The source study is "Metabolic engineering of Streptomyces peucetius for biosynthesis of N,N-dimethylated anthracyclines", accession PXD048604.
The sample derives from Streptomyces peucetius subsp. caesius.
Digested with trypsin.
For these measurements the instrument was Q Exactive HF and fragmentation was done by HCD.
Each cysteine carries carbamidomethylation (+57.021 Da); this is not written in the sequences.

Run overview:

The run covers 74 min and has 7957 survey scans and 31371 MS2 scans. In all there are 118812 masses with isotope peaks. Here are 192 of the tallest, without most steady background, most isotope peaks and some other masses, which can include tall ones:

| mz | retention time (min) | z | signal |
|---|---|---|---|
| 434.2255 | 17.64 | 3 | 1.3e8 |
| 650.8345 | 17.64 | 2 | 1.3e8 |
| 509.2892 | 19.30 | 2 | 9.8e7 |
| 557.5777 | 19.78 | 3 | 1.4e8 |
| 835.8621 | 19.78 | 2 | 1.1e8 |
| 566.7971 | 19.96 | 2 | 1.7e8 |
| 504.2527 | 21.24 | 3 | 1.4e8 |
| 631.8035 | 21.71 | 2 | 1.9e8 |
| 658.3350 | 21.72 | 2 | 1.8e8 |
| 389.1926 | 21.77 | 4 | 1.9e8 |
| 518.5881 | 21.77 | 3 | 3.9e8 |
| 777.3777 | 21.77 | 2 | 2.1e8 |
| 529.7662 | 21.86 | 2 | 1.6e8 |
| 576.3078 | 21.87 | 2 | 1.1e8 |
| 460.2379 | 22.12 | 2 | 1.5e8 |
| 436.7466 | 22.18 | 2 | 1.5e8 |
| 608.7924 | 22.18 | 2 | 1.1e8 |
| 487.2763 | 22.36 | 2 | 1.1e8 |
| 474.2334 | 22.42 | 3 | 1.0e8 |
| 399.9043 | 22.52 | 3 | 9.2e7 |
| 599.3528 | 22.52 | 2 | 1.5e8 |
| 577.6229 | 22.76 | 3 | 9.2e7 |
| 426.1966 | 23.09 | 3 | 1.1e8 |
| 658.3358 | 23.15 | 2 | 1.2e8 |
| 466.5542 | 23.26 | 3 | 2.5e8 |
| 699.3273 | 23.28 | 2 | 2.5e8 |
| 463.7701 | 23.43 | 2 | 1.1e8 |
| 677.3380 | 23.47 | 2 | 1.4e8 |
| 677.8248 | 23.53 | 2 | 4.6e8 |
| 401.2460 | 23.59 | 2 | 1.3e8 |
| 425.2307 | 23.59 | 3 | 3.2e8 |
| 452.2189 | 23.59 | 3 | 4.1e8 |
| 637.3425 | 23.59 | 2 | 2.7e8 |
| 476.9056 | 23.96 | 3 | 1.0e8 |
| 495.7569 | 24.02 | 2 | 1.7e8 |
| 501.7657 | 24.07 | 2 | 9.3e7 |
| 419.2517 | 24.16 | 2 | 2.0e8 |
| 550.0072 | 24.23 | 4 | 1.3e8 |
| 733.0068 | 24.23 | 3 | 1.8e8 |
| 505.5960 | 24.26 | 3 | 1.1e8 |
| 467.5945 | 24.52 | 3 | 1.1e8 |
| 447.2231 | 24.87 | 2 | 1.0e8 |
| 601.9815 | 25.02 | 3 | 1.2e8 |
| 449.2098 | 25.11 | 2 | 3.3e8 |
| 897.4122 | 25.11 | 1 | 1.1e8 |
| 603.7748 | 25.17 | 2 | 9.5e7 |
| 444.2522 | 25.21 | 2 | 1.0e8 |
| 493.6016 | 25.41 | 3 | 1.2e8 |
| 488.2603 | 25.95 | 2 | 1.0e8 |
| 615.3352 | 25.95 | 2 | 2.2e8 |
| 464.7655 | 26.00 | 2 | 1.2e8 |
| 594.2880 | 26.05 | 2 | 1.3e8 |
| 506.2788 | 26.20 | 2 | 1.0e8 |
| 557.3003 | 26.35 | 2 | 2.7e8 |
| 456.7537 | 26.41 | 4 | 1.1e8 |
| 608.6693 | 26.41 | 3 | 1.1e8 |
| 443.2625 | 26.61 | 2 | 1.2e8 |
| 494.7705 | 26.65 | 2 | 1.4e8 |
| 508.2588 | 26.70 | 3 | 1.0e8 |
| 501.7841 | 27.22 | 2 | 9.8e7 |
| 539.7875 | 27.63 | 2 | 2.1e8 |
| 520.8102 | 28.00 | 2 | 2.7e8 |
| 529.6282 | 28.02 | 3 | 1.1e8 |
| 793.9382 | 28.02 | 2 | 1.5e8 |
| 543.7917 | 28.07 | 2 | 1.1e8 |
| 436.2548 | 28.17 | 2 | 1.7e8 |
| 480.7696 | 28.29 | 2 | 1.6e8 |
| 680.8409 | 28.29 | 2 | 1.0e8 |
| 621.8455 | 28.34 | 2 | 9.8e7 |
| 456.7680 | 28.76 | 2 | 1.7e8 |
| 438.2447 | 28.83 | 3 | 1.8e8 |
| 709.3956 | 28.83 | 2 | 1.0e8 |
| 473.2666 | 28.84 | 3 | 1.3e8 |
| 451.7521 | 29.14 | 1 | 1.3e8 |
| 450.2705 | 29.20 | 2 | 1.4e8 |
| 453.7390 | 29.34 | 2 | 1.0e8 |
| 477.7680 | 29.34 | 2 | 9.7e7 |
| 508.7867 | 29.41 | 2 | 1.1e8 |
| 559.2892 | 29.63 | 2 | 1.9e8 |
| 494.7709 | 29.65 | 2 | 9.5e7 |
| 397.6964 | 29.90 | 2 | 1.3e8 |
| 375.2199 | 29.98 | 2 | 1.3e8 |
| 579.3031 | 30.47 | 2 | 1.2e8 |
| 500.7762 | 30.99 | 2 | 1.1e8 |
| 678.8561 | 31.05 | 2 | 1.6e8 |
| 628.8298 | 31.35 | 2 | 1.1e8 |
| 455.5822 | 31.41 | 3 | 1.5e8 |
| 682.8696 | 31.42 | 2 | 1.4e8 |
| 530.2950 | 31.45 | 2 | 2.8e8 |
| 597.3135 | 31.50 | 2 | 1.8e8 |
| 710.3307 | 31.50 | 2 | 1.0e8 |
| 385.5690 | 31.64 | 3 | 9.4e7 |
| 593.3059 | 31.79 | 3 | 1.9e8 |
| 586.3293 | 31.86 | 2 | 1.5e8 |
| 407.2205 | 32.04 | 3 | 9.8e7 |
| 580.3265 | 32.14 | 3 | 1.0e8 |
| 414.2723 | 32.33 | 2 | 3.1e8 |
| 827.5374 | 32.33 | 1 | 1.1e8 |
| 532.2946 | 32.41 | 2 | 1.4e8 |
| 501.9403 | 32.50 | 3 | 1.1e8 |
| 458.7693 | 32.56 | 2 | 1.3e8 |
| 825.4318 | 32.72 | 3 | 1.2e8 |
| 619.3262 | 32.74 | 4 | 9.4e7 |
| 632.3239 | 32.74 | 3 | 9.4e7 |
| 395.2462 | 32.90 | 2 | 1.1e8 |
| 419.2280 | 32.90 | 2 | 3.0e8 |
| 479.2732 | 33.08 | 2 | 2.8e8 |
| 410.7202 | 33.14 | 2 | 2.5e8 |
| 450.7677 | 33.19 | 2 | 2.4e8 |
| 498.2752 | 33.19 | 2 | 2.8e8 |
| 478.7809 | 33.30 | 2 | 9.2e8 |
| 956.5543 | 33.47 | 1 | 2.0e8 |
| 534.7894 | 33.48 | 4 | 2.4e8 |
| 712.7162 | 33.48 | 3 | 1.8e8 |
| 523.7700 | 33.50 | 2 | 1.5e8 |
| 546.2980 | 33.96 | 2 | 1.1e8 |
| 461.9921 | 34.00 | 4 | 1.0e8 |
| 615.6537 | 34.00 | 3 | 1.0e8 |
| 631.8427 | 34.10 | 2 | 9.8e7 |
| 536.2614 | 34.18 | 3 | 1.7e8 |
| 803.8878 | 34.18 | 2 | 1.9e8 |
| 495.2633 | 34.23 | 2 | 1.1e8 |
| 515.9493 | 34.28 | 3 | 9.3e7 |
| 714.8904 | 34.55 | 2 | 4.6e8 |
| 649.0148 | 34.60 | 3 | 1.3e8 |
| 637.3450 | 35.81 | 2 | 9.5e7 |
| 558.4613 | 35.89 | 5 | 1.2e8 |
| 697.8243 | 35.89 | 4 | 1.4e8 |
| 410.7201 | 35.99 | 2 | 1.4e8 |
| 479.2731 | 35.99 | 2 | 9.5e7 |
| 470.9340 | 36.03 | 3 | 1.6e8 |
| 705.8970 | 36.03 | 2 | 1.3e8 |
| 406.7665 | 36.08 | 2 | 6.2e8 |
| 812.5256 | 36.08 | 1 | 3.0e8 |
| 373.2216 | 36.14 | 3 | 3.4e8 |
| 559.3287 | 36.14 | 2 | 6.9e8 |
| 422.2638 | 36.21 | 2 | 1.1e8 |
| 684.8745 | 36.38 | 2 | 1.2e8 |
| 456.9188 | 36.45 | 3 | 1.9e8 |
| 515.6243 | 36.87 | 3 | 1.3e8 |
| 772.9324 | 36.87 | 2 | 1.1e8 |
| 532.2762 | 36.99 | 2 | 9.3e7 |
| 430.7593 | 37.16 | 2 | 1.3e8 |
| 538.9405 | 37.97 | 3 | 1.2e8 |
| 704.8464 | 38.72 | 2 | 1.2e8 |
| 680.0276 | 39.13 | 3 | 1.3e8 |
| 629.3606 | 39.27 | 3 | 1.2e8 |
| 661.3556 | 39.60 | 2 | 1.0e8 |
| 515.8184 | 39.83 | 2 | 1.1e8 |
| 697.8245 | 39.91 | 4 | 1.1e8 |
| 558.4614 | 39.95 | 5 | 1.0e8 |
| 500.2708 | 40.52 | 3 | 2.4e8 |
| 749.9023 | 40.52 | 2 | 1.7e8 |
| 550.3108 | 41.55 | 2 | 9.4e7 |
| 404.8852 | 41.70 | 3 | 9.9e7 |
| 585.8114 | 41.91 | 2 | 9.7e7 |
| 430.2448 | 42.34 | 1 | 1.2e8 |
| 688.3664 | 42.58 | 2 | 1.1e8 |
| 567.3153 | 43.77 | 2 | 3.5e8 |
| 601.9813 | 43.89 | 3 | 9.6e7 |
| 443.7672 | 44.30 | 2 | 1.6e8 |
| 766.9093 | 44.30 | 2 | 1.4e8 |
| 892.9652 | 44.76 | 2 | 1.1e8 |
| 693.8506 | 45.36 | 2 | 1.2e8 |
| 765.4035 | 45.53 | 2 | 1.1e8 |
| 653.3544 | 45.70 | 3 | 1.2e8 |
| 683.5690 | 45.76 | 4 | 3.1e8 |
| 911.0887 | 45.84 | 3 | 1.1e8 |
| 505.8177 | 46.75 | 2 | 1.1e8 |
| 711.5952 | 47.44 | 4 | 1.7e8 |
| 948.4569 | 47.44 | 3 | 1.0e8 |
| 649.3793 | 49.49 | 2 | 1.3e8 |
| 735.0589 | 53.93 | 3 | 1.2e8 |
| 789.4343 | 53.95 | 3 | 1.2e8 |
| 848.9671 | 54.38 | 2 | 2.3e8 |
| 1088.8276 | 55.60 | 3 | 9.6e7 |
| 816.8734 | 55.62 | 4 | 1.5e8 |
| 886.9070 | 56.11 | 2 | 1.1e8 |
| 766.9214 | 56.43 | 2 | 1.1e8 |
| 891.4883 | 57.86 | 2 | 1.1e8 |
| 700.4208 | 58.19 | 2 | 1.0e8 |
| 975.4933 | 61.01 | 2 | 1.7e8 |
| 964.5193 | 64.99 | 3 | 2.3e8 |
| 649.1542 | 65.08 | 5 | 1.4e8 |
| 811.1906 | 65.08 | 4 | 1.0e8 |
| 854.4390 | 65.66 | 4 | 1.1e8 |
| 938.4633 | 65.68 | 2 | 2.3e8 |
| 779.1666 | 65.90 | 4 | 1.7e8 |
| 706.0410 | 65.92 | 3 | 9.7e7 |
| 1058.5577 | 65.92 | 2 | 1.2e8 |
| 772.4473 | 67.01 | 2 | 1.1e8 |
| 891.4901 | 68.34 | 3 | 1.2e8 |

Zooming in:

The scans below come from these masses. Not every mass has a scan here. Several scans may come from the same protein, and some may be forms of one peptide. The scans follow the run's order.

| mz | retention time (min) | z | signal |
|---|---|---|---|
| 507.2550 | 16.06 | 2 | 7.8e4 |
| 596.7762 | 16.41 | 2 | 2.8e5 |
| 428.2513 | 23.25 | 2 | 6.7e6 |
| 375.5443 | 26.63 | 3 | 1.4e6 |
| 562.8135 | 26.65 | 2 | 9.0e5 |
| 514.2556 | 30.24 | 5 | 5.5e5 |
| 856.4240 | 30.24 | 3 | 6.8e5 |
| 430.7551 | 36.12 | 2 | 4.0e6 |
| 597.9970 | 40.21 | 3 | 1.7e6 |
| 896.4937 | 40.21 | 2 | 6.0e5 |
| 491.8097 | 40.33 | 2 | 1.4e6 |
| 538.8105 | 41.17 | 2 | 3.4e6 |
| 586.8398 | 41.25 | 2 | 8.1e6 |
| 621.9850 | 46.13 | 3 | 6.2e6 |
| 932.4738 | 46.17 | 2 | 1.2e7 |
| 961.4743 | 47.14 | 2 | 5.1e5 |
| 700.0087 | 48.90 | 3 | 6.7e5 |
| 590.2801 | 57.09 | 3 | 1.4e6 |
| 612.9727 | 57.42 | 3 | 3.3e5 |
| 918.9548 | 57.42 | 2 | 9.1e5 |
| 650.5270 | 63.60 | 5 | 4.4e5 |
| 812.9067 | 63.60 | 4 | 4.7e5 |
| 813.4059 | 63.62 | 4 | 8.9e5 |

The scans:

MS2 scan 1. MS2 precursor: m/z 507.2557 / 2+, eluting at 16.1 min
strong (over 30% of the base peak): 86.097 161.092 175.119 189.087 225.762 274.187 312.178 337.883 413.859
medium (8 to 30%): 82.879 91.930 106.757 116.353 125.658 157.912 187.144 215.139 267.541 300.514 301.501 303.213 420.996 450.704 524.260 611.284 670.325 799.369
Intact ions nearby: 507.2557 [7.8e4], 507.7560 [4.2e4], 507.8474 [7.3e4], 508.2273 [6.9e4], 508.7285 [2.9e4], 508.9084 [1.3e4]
Fragment ions: 175.119 y1, 274.187 y2, 670.325 y6, 799.369 y7, 450.704 y8²⁺, 215.139 b2, 187.144 a2, 86.097 immonium L/I
Peptide: LTESGHDVR
Conf.: confident, 99%
Alternative assignments: nothing close

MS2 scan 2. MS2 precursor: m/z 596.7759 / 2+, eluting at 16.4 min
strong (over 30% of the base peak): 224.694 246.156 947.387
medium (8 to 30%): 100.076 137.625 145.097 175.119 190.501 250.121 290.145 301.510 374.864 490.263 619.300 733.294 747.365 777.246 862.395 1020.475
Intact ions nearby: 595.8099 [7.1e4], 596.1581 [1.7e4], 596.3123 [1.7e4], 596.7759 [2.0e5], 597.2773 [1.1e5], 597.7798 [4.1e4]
Fragment ions: 175.119 y1, 290.145 y2, 490.263 y4, 619.300 y5, 747.365 y6, 862.395 y7, 1020.475 y9, 145.097 a2
Peptide: ATGTDQETVDR
Conf.: confident, 98%
Alternative assignments: nothing close

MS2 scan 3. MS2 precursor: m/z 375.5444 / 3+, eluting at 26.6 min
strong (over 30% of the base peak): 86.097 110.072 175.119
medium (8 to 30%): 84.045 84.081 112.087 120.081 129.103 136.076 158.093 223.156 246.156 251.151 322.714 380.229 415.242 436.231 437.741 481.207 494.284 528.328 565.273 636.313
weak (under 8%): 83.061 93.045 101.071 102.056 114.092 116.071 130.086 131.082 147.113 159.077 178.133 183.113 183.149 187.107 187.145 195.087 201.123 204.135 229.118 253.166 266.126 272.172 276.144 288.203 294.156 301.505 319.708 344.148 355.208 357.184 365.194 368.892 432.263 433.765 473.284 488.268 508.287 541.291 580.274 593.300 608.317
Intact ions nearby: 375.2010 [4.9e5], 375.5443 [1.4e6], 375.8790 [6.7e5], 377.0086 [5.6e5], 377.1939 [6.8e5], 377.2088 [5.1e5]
Fragment ions: 175.119 y1, 322.714 y5²⁺, 380.229 y6²⁺, 437.741 y7²⁺, 494.284 y8²⁺, 251.151 b2, 481.207 b4, 580.274 b5, 158.093 y1-NH3, 415.242 y3-NH3, 528.328 y4-NH3, 223.156 a2, 201.123 internal LD-CO, 229.118 internal LD, 344.148 internal LDD, 86.097 immonium L/I, 110.072 immonium H, 112.087 immonium R-NH3
Peptide: HLDDVLTRR
Conf.: confident, 99%
Alternative assignments: nothing close
Protein: Glycerol-3-phosphate dehydrogenase/oxidase (OGH68_21795, A0ABY6ICY5)

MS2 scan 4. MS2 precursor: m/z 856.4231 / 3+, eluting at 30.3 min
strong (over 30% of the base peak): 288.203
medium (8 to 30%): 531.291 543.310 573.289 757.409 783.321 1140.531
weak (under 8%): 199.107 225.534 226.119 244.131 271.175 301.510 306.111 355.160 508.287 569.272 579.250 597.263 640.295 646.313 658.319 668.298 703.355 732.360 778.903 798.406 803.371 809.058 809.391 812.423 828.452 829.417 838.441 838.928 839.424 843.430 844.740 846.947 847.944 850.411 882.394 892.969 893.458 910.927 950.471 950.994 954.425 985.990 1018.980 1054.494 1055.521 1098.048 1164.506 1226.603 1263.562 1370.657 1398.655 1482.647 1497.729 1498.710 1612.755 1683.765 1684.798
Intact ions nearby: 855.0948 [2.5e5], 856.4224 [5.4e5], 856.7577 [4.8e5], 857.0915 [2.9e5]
Fragment ions: 288.203 y2, 531.291 y5, 646.313 y6, 543.310 y10²⁺, 757.409 y14²⁺, 843.430 y16²⁺, 892.969 y17²⁺, 950.471 y18²⁺, 985.990 y19²⁺, 1098.048 y21²⁺, 809.058 y23³⁺, 244.131 b3, 597.263 b6, 668.298 b7, 783.321 b8, 882.394 b9, 1482.647 b15, 1018.980 b20²⁺, 1140.531 b23²⁺, 271.175 y2-NH3, 226.119 b3-H2O, 355.160 b4-H2O, 579.250 b6-H2O, 1164.506 b12-H2O, 569.272 a6, 850.411 parent-H2O³⁺, 809.391 y23³⁺ 13C
Peptide: AATESHADVGDKANDAIRVN[+0.9840]GADLR
Conf.: fairly confident, 90%
Alternative assignments: nothing close

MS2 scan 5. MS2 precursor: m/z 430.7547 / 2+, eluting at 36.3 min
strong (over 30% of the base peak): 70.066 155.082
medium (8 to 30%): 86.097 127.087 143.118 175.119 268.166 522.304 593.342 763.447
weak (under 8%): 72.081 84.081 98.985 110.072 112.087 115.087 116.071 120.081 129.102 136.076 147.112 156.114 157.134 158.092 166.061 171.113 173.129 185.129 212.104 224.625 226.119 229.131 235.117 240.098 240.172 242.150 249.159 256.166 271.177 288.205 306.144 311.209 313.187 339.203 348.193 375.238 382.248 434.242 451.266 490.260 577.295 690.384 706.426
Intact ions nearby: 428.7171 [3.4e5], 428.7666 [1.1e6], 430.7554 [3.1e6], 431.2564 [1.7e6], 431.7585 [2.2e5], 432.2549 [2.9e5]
Fragment ions: 175.119 y1, 288.205 y2, 451.266 y3, 522.304 y4, 593.342 y5, 706.426 y6, 763.447 y7, 155.082 b2, 268.166 b3, 339.203 b4, 158.092 y1-NH3, 271.177 y2-NH3, 434.242 y3-NH3, 127.087 a2, 240.172 a3, 311.209 a4, 143.118 internal GL-CO, 157.134 internal LA-CO, 171.113 internal GL, 185.129 internal LA, 242.150 internal GLA, 256.166 internal LAA, 306.144 internal AAY, 313.187 internal GLAA, 348.193 internal AYL, 70.066 immonium P, 86.097 immonium L/I, 112.087 immonium R-NH3, 136.076 immonium Y
Peptide: PGLAAYLR
Conf.: fairly confident, 90%
Alternative assignments: nothing close

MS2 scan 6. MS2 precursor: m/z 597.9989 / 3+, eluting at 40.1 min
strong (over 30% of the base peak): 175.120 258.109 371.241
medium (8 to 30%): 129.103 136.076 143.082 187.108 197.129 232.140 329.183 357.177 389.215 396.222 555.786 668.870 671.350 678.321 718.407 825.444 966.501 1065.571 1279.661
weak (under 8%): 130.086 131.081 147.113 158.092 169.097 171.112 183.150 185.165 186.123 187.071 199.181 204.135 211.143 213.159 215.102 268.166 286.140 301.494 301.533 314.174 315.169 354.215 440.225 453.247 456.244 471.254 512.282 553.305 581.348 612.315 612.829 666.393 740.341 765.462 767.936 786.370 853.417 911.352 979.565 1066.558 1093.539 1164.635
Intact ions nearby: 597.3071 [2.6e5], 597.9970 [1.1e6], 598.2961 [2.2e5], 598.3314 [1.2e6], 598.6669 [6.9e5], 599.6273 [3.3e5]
Fragment ions: 175.120 y1, 371.241 y3, 186.123 y3²⁺, 671.350 y6, 786.370 y7, 555.786 y10²⁺, 668.870 y12²⁺, 718.407 y13²⁺, 767.936 y14²⁺, 825.444 y15²⁺, 143.082 b2, 258.109 b3, 357.177 b4, 456.244 b5, 158.092 y1-NH3, 354.215 y3-NH3, 1093.539 y10-NH3, 329.183 a4, 169.097 internal PA, 183.150 internal LP-CO, 185.165 internal VL-CO, 187.071 internal AD, 187.108 internal DV-CO, 197.129 internal PV, 211.143 internal LP, 213.159 internal VL, 215.102 internal DV, 286.140 internal ADV, 314.174 internal DVV, 440.225 internal PARN[+0.9840]
Peptide: AADVVLLPARN[+0.9840]GQDPVR
Conf.: confident, 98%
Alternative assignments: nothing close

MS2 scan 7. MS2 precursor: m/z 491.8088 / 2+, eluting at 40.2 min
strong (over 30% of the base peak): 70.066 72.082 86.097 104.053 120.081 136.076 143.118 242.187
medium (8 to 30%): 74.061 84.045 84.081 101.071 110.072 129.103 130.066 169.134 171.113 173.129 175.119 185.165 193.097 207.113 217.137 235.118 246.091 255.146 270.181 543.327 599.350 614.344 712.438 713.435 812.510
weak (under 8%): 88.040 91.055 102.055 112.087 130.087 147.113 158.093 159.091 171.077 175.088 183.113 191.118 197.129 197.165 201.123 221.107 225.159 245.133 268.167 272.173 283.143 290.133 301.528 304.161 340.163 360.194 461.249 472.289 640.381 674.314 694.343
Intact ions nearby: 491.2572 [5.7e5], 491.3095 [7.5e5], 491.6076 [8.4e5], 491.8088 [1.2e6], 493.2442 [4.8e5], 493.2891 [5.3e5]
Fragment ions: 175.119 y1, 272.173 y2, 472.289 y4, 713.435 y6, 812.510 y7, 171.113 b2, 270.181 b3, 158.093 y1-NH3, 255.146 y2-NH3, 143.118 a2, 242.187 a3, 173.129 internal LS-CO, 183.113 internal LS-H2O, 201.123 internal LS, 70.066 immonium P, 72.082 immonium V, 84.045 immonium Q-NH3, 86.097 immonium L/I, 101.071 immonium Q, 112.087 immonium R-NH3
Peptide: AVVLQLSPR
Conf.: fairly confident, 95%
Alternative assignments: nothing close
Protein: MarR family transcriptional regulator (OGH68_23195, A0ABY6IDQ9)

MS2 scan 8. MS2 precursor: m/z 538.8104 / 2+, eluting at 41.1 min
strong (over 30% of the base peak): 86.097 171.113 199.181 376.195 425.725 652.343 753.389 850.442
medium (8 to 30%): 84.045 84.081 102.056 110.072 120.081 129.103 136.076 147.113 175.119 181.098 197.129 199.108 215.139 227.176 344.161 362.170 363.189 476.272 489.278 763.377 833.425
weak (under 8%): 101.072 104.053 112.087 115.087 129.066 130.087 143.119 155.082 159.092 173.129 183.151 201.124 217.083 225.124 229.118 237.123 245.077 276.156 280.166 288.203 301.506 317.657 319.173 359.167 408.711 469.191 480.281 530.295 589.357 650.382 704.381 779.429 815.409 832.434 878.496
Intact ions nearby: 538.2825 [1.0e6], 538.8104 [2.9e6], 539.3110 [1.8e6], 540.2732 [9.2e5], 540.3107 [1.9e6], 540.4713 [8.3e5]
Fragment ions: 175.119 y1, 319.173 y3, 376.195 y4, 489.278 y5, 652.343 y6, 753.389 y7, 850.442 y8, 425.725 y8²⁺, 227.176 b2, 359.167 y4-NH3, 832.434 y8-H2O, 199.181 a2, 530.295 parent-NH3²⁺, 143.119 internal LG-CO, 171.113 internal LG, 181.098 internal PT-H2O, 199.108 internal PT, 344.161 internal PTY-H2O, 362.170 internal PTY, 86.097 immonium L/I, 112.087 immonium R-NH3, 136.076 immonium Y
Peptide: LLPTYLGGSR
Conf.: confident, 99%
Alternative assignments: nothing close

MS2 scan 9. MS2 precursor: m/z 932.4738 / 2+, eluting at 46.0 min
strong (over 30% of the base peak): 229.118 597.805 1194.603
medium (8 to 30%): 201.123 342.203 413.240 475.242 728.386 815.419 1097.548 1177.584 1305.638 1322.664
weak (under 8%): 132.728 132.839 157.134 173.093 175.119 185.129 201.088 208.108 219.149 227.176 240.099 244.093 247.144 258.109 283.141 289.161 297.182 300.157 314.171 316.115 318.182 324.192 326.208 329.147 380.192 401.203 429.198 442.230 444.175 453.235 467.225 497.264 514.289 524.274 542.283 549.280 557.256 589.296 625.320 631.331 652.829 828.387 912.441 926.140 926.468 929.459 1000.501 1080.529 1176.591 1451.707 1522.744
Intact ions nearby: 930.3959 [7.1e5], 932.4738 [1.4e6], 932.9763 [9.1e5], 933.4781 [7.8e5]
Fragment ions: 175.119 y1, 289.161 y2, 475.242 y3, 631.331 y5, 728.386 y6, 815.419 y7, 929.459 y8, 1000.501 y9, 1097.548 y10, 549.280 y10²⁺, 1194.603 y11, 597.805 y11²⁺, 1322.664 y12, 1451.707 y13, 1522.744 y14, 229.118 b2, 342.203 b3, 413.240 b4, 542.283 b5, 912.441 y8-NH3, 1080.529 y10-NH3, 1176.591 y11-H2O, 1177.584 y11-NH3, 589.296 y11-NH3²⁺, 1305.638 y12-NH3, 652.829 y12-H2O²⁺, 324.192 b3-H2O, 524.274 b5-H2O, 201.123 a2, 514.289 a5, 157.134 internal LA-CO, 173.093 internal AE-CO, 185.129 internal LA, 201.088 internal AE, 227.176 internal LL, 240.099 internal EQ-H2O, 258.109 internal EQ, 283.141 internal PAN, 314.171 internal LAE, 329.147 internal AEQ, 380.192 internal PPAN, 442.230 internal LAEQ, 467.225 internal PPANS
Peptide: DLLAEQPPANSPGVWNR
Conf.: confident, 99%
Alternative assignments: nothing close

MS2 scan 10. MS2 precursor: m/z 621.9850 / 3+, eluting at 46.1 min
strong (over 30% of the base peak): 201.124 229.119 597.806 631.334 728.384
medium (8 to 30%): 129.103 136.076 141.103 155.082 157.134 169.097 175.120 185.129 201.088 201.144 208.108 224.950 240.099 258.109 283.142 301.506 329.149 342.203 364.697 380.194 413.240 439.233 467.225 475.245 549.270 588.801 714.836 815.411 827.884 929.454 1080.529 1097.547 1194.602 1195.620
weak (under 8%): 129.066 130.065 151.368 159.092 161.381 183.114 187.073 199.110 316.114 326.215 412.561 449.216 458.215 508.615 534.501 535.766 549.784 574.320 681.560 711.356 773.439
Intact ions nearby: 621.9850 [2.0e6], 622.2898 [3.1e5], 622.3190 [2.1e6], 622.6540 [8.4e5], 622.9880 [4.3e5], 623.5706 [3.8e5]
The same neutral mass as scan 9, at another charge and at about the same time. The peaks in common include that scan's y5, y6, y7, y8, y10, y10²⁺, y11 and y11²⁺.
Fragment ions: 175.120 y1, 475.245 y3, 574.320 y4, 631.334 y5, 728.384 y6, 364.697 y6²⁺, 815.411 y7, 929.454 y8, 1097.547 y10, 549.270 y10²⁺, 1194.602 y11, 597.806 y11²⁺, 229.119 b2, 342.203 b3, 413.240 b4, 458.215 y3-NH3, 711.356 y6-NH3, 1080.529 y10-NH3, 588.801 y11-H2O²⁺, 201.124 a2, 141.103 internal PA-CO, 155.082 internal PG, 157.134 internal LA-CO, 169.097 internal PA, 185.129 internal LA, 201.088 internal AE, 240.099 internal EQ-H2O, 258.109 internal EQ, 283.142 internal PAN, 380.194 internal PPAN, 467.225 internal PPANS, 159.092 immonium W
Peptide: DLLAEQPPANSPGVWNR
Conf.: confident, 99%
Alternative assignments: nothing close

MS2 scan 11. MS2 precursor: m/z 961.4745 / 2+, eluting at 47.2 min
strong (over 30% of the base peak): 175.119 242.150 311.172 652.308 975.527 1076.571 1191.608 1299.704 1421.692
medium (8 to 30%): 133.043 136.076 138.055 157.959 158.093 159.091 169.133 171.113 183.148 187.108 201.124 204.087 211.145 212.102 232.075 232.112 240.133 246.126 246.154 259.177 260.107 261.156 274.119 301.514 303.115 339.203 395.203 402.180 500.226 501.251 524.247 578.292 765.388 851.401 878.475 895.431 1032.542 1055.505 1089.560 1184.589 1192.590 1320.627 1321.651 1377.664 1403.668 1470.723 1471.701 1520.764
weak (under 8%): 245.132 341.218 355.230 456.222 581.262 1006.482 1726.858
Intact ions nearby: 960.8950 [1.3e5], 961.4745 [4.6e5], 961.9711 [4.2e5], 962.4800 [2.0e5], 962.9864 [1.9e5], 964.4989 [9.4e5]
Fragment ions: 175.119 y1, 395.203 y3, 524.247 y4, 652.308 y6, 765.388 y7, 878.475 y8, 975.527 y9, 1076.571 y10, 1191.608 y11, 1421.692 y13, 1520.764 y14, 171.113 b2, 242.150 b3, 402.180 b4, 501.251 b5, 158.093 y1-NH3, 1403.668 y13-H2O, 183.148 internal PL-CO, 201.124 internal VT, 211.145 internal PL, 232.075 internal AC, 232.112 internal CV-CO, 260.107 internal CV, 303.115 internal AAC, 133.043 immonium C(cam), 136.076 immonium Y
Peptide: VAACVTEDTPLLGAEGYR
Conf.: confident, 99%
Alternative assignments: nothing close
Protein: Glycerol-3-phosphate dehydrogenase/oxidase (OGH68_21795, A0ABY6ICY5)

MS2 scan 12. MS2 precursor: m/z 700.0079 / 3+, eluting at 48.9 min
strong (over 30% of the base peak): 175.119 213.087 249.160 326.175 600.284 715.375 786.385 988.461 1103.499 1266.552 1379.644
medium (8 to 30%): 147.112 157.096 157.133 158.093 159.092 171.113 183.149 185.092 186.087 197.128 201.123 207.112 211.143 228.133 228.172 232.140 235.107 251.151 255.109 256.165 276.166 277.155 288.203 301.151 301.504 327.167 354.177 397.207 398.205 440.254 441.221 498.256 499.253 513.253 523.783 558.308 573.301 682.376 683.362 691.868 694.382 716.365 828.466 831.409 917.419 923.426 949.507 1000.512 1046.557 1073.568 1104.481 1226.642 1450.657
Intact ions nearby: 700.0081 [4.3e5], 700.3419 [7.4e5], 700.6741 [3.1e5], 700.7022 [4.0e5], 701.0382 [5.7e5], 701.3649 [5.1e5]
Fragment ions: 175.119 y1, 232.140 y2, 513.253 y5, 600.284 y6, 786.385 y8, 917.419 y9, 988.461 y10, 1103.499 y11, 1266.552 y12, 1379.644 y13, 1450.657 y14, 277.155 b2, 158.093 y1-NH3, 249.160 a2, 228.133 internal GVA, 301.151 internal GSGV
Peptide: LYAGSGVALYDAMSVSSGHGR
Conf.: confident, 99%
Alternative assignments: nothing close
Protein: Glycerol-3-phosphate dehydrogenase/oxidase (OGH68_21795, A0ABY6ICY5)

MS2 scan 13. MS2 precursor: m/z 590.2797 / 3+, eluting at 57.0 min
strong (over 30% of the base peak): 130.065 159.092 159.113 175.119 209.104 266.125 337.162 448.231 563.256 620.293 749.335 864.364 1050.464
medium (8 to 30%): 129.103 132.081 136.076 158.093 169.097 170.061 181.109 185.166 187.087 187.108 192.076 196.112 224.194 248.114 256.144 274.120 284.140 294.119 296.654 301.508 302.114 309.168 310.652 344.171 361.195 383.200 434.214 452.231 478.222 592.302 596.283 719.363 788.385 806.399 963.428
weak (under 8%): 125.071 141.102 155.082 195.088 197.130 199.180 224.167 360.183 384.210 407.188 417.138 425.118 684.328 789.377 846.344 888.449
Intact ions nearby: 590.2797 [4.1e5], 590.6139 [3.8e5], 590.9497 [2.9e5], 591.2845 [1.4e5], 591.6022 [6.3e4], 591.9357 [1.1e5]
Fragment ions: 175.119 y1, 361.195 y2, 448.231 y3, 563.256 y4, 749.335 y5, 864.364 y6, 963.428 y7, 1050.464 y8, 209.104 b2, 266.125 b3, 337.162 b4, 434.214 b5, 620.293 b6, 310.652 b6²⁺, 719.363 b7, 360.183 b7²⁺, 806.399 b8, 158.093 y1-NH3, 344.171 y2-NH3, 248.114 b3-H2O, 788.385 b8-H2O, 181.109 a2, 309.168 a4, 592.302 a6, 141.102 internal AP-CO, 159.113 internal VS-CO, 169.097 internal AP, 187.108 internal VS, 195.088 internal HG, 256.144 internal PW-CO, 274.120 internal SW, 284.140 internal PW, 302.114 internal DW, 417.138 internal DWD, 159.092 immonium W
Peptide: AHGAPWVSVDWDSWR
Conf.: confident, 99%
Alternative assignments: nothing close

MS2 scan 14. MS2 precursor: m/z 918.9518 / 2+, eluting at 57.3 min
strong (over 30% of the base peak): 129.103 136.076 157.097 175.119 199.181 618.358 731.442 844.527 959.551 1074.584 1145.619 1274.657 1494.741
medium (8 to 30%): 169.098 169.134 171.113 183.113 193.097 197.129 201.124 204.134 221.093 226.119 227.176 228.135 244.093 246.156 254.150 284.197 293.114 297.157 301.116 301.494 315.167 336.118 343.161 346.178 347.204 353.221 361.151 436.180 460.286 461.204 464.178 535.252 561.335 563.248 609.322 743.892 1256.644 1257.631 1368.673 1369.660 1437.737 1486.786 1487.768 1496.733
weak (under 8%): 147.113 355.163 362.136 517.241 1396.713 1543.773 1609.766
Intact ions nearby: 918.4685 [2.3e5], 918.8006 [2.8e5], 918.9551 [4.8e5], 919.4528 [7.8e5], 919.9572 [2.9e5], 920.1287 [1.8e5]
Fragment ions: 175.119 y1, 246.156 y2, 347.204 y3, 460.286 y4, 561.335 y5, 618.358 y6, 731.442 y7, 844.527 y8, 959.551 y9, 1074.584 y10, 1145.619 y11, 1274.657 y12, 1437.737 y13, 1494.741 y14, 1609.766 y15, 157.097 b2, 228.135 b3, 343.161 b4, 563.248 b6, 1256.644 y12-H2O, 1257.631 y12-NH3, 129.103 a2, 315.167 a4, 535.252 a6, 171.113 internal IG, 193.097 internal GY-CO, 199.181 internal II-CO, 221.093 internal GY, 227.176 internal II, 244.093 internal GAD, 284.197 internal IIG, 293.114 internal YE, 301.116 internal GADG, 336.118 internal DGY, 136.076 immonium Y
Peptide: VGADGYEADDIIGTLTAR
Conf.: confident, 99%
Alternative assignments: nothing close

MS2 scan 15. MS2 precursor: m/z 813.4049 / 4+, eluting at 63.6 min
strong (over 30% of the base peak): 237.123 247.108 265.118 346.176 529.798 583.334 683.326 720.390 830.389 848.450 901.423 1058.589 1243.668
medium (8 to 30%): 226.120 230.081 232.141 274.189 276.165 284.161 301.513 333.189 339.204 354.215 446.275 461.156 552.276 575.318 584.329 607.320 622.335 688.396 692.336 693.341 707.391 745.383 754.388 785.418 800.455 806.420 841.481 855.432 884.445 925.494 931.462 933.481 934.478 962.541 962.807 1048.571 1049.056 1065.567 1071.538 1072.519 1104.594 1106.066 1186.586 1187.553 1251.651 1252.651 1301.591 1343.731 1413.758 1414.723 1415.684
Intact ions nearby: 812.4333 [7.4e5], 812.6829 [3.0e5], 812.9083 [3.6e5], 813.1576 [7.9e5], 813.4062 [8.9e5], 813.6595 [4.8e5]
Fragment ions: 333.189 y3, 446.275 y4, 583.334 y5, 720.390 y6, 848.450 y7, 1058.589 y9, 529.798 y9²⁺, 1243.668 y11, 622.335 y11²⁺, 707.391 y13²⁺, 925.494 y17²⁺, 1048.571 y19²⁺, 1106.066 y20²⁺, 265.118 b2, 247.108 b2-H2O, 346.176 b3-H2O, 237.123 a2, 226.120 internal QP, 339.204 internal QPL, 461.156 internal TDED
Peptide: YTVTDEDTLDFVHDLAAVGQPLQHHLSAR as its M+2 isotope
Conf.: fairly confident, 90%
Alternative assignments: nothing close

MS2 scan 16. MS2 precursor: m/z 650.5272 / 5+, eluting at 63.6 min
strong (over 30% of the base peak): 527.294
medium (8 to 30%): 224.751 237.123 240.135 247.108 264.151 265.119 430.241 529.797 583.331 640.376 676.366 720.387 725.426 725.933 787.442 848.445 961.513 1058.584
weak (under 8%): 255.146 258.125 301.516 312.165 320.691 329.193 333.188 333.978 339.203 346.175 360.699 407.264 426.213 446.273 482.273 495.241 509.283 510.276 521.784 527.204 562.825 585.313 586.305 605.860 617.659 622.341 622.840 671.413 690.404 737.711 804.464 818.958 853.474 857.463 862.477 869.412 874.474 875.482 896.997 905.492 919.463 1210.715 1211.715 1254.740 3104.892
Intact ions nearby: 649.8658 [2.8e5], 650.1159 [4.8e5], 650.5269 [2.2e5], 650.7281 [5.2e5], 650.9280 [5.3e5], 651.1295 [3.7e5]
Fragment ions: 333.188 y3, 446.273 y4, 583.331 y5, 720.387 y6, 360.699 y6²⁺, 848.445 y7, 1058.584 y9, 529.797 y9²⁺, 622.341 y11²⁺, 737.711 y20³⁺, 265.119 b2, 585.313 y10-NH3²⁺, 247.108 b2-H2O, 346.175 b3-H2O, 237.123 a2, 339.203 internal QPL
Peptide: YTVTDEDTLDFVHDLAAVGQPLQHHLSAR
Conf.: fairly confident, 90%
Alternative assignments: nothing close

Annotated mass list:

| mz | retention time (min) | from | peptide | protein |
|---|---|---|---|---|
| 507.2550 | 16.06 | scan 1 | LTESGHDVR | - |
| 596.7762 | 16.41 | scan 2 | ATGTDQETVDR | - |
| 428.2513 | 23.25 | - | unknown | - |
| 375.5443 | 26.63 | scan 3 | HLDDVLTRR | Glycerol-3-phosphate dehydrogenase/oxidase (A0ABY6ICY5) |
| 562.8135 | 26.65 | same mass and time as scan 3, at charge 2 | HLDDVLTRR | Glycerol-3-phosphate dehydrogenase/oxidase (A0ABY6ICY5) |
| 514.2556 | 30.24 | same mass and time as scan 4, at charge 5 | AATESHADVGDKANDAIRVN[+0.9840]GADLR | - |
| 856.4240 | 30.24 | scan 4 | AATESHADVGDKANDAIRVN[+0.9840]GADLR | - |
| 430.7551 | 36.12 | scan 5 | PGLAAYLR | - |
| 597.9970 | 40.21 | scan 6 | AADVVLLPARN[+0.9840]GQDPVR | - |
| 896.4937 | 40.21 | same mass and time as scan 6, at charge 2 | AADVVLLPARN[+0.9840]GQDPVR | - |
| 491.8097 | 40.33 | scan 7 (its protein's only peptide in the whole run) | AVVLQLSPR | MarR family transcriptional regulator (A0ABY6IDQ9) (rests on one peptide) |
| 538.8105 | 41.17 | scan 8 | LLPTYLGGSR | - |
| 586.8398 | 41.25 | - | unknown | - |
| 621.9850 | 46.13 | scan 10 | DLLAEQPPANSPGVWNR | - |
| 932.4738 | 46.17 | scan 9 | DLLAEQPPANSPGVWNR | - |
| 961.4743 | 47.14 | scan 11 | VAACVTEDTPLLGAEGYR | Glycerol-3-phosphate dehydrogenase/oxidase (A0ABY6ICY5) |
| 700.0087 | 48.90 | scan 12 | LYAGSGVALYDAMSVSSGHGR | Glycerol-3-phosphate dehydrogenase/oxidase (A0ABY6ICY5) |
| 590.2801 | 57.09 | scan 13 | AHGAPWVSVDWDSWR | - |
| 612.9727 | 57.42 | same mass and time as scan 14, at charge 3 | VGADGYEADDIIGTLTAR | - |
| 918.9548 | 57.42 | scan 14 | VGADGYEADDIIGTLTAR | - |
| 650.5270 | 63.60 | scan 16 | YTVTDEDTLDFVHDLAAVGQPLQHHLSAR | - |
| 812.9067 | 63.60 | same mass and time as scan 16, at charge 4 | YTVTDEDTLDFVHDLAAVGQPLQHHLSAR | - |
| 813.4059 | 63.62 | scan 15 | YTVTDEDTLDFVHDLAAVGQPLQHHLSAR as its M+2 isotope | - |

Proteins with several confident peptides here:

- Scans 3, 11 and 12: 3 peptides of Glycerol-3-phosphate dehydrogenase/oxidase (OGH68_21795, A0ABY6ICY5). These scans cover residues 119-139, 401-418 and 488-496 of its 568 residues.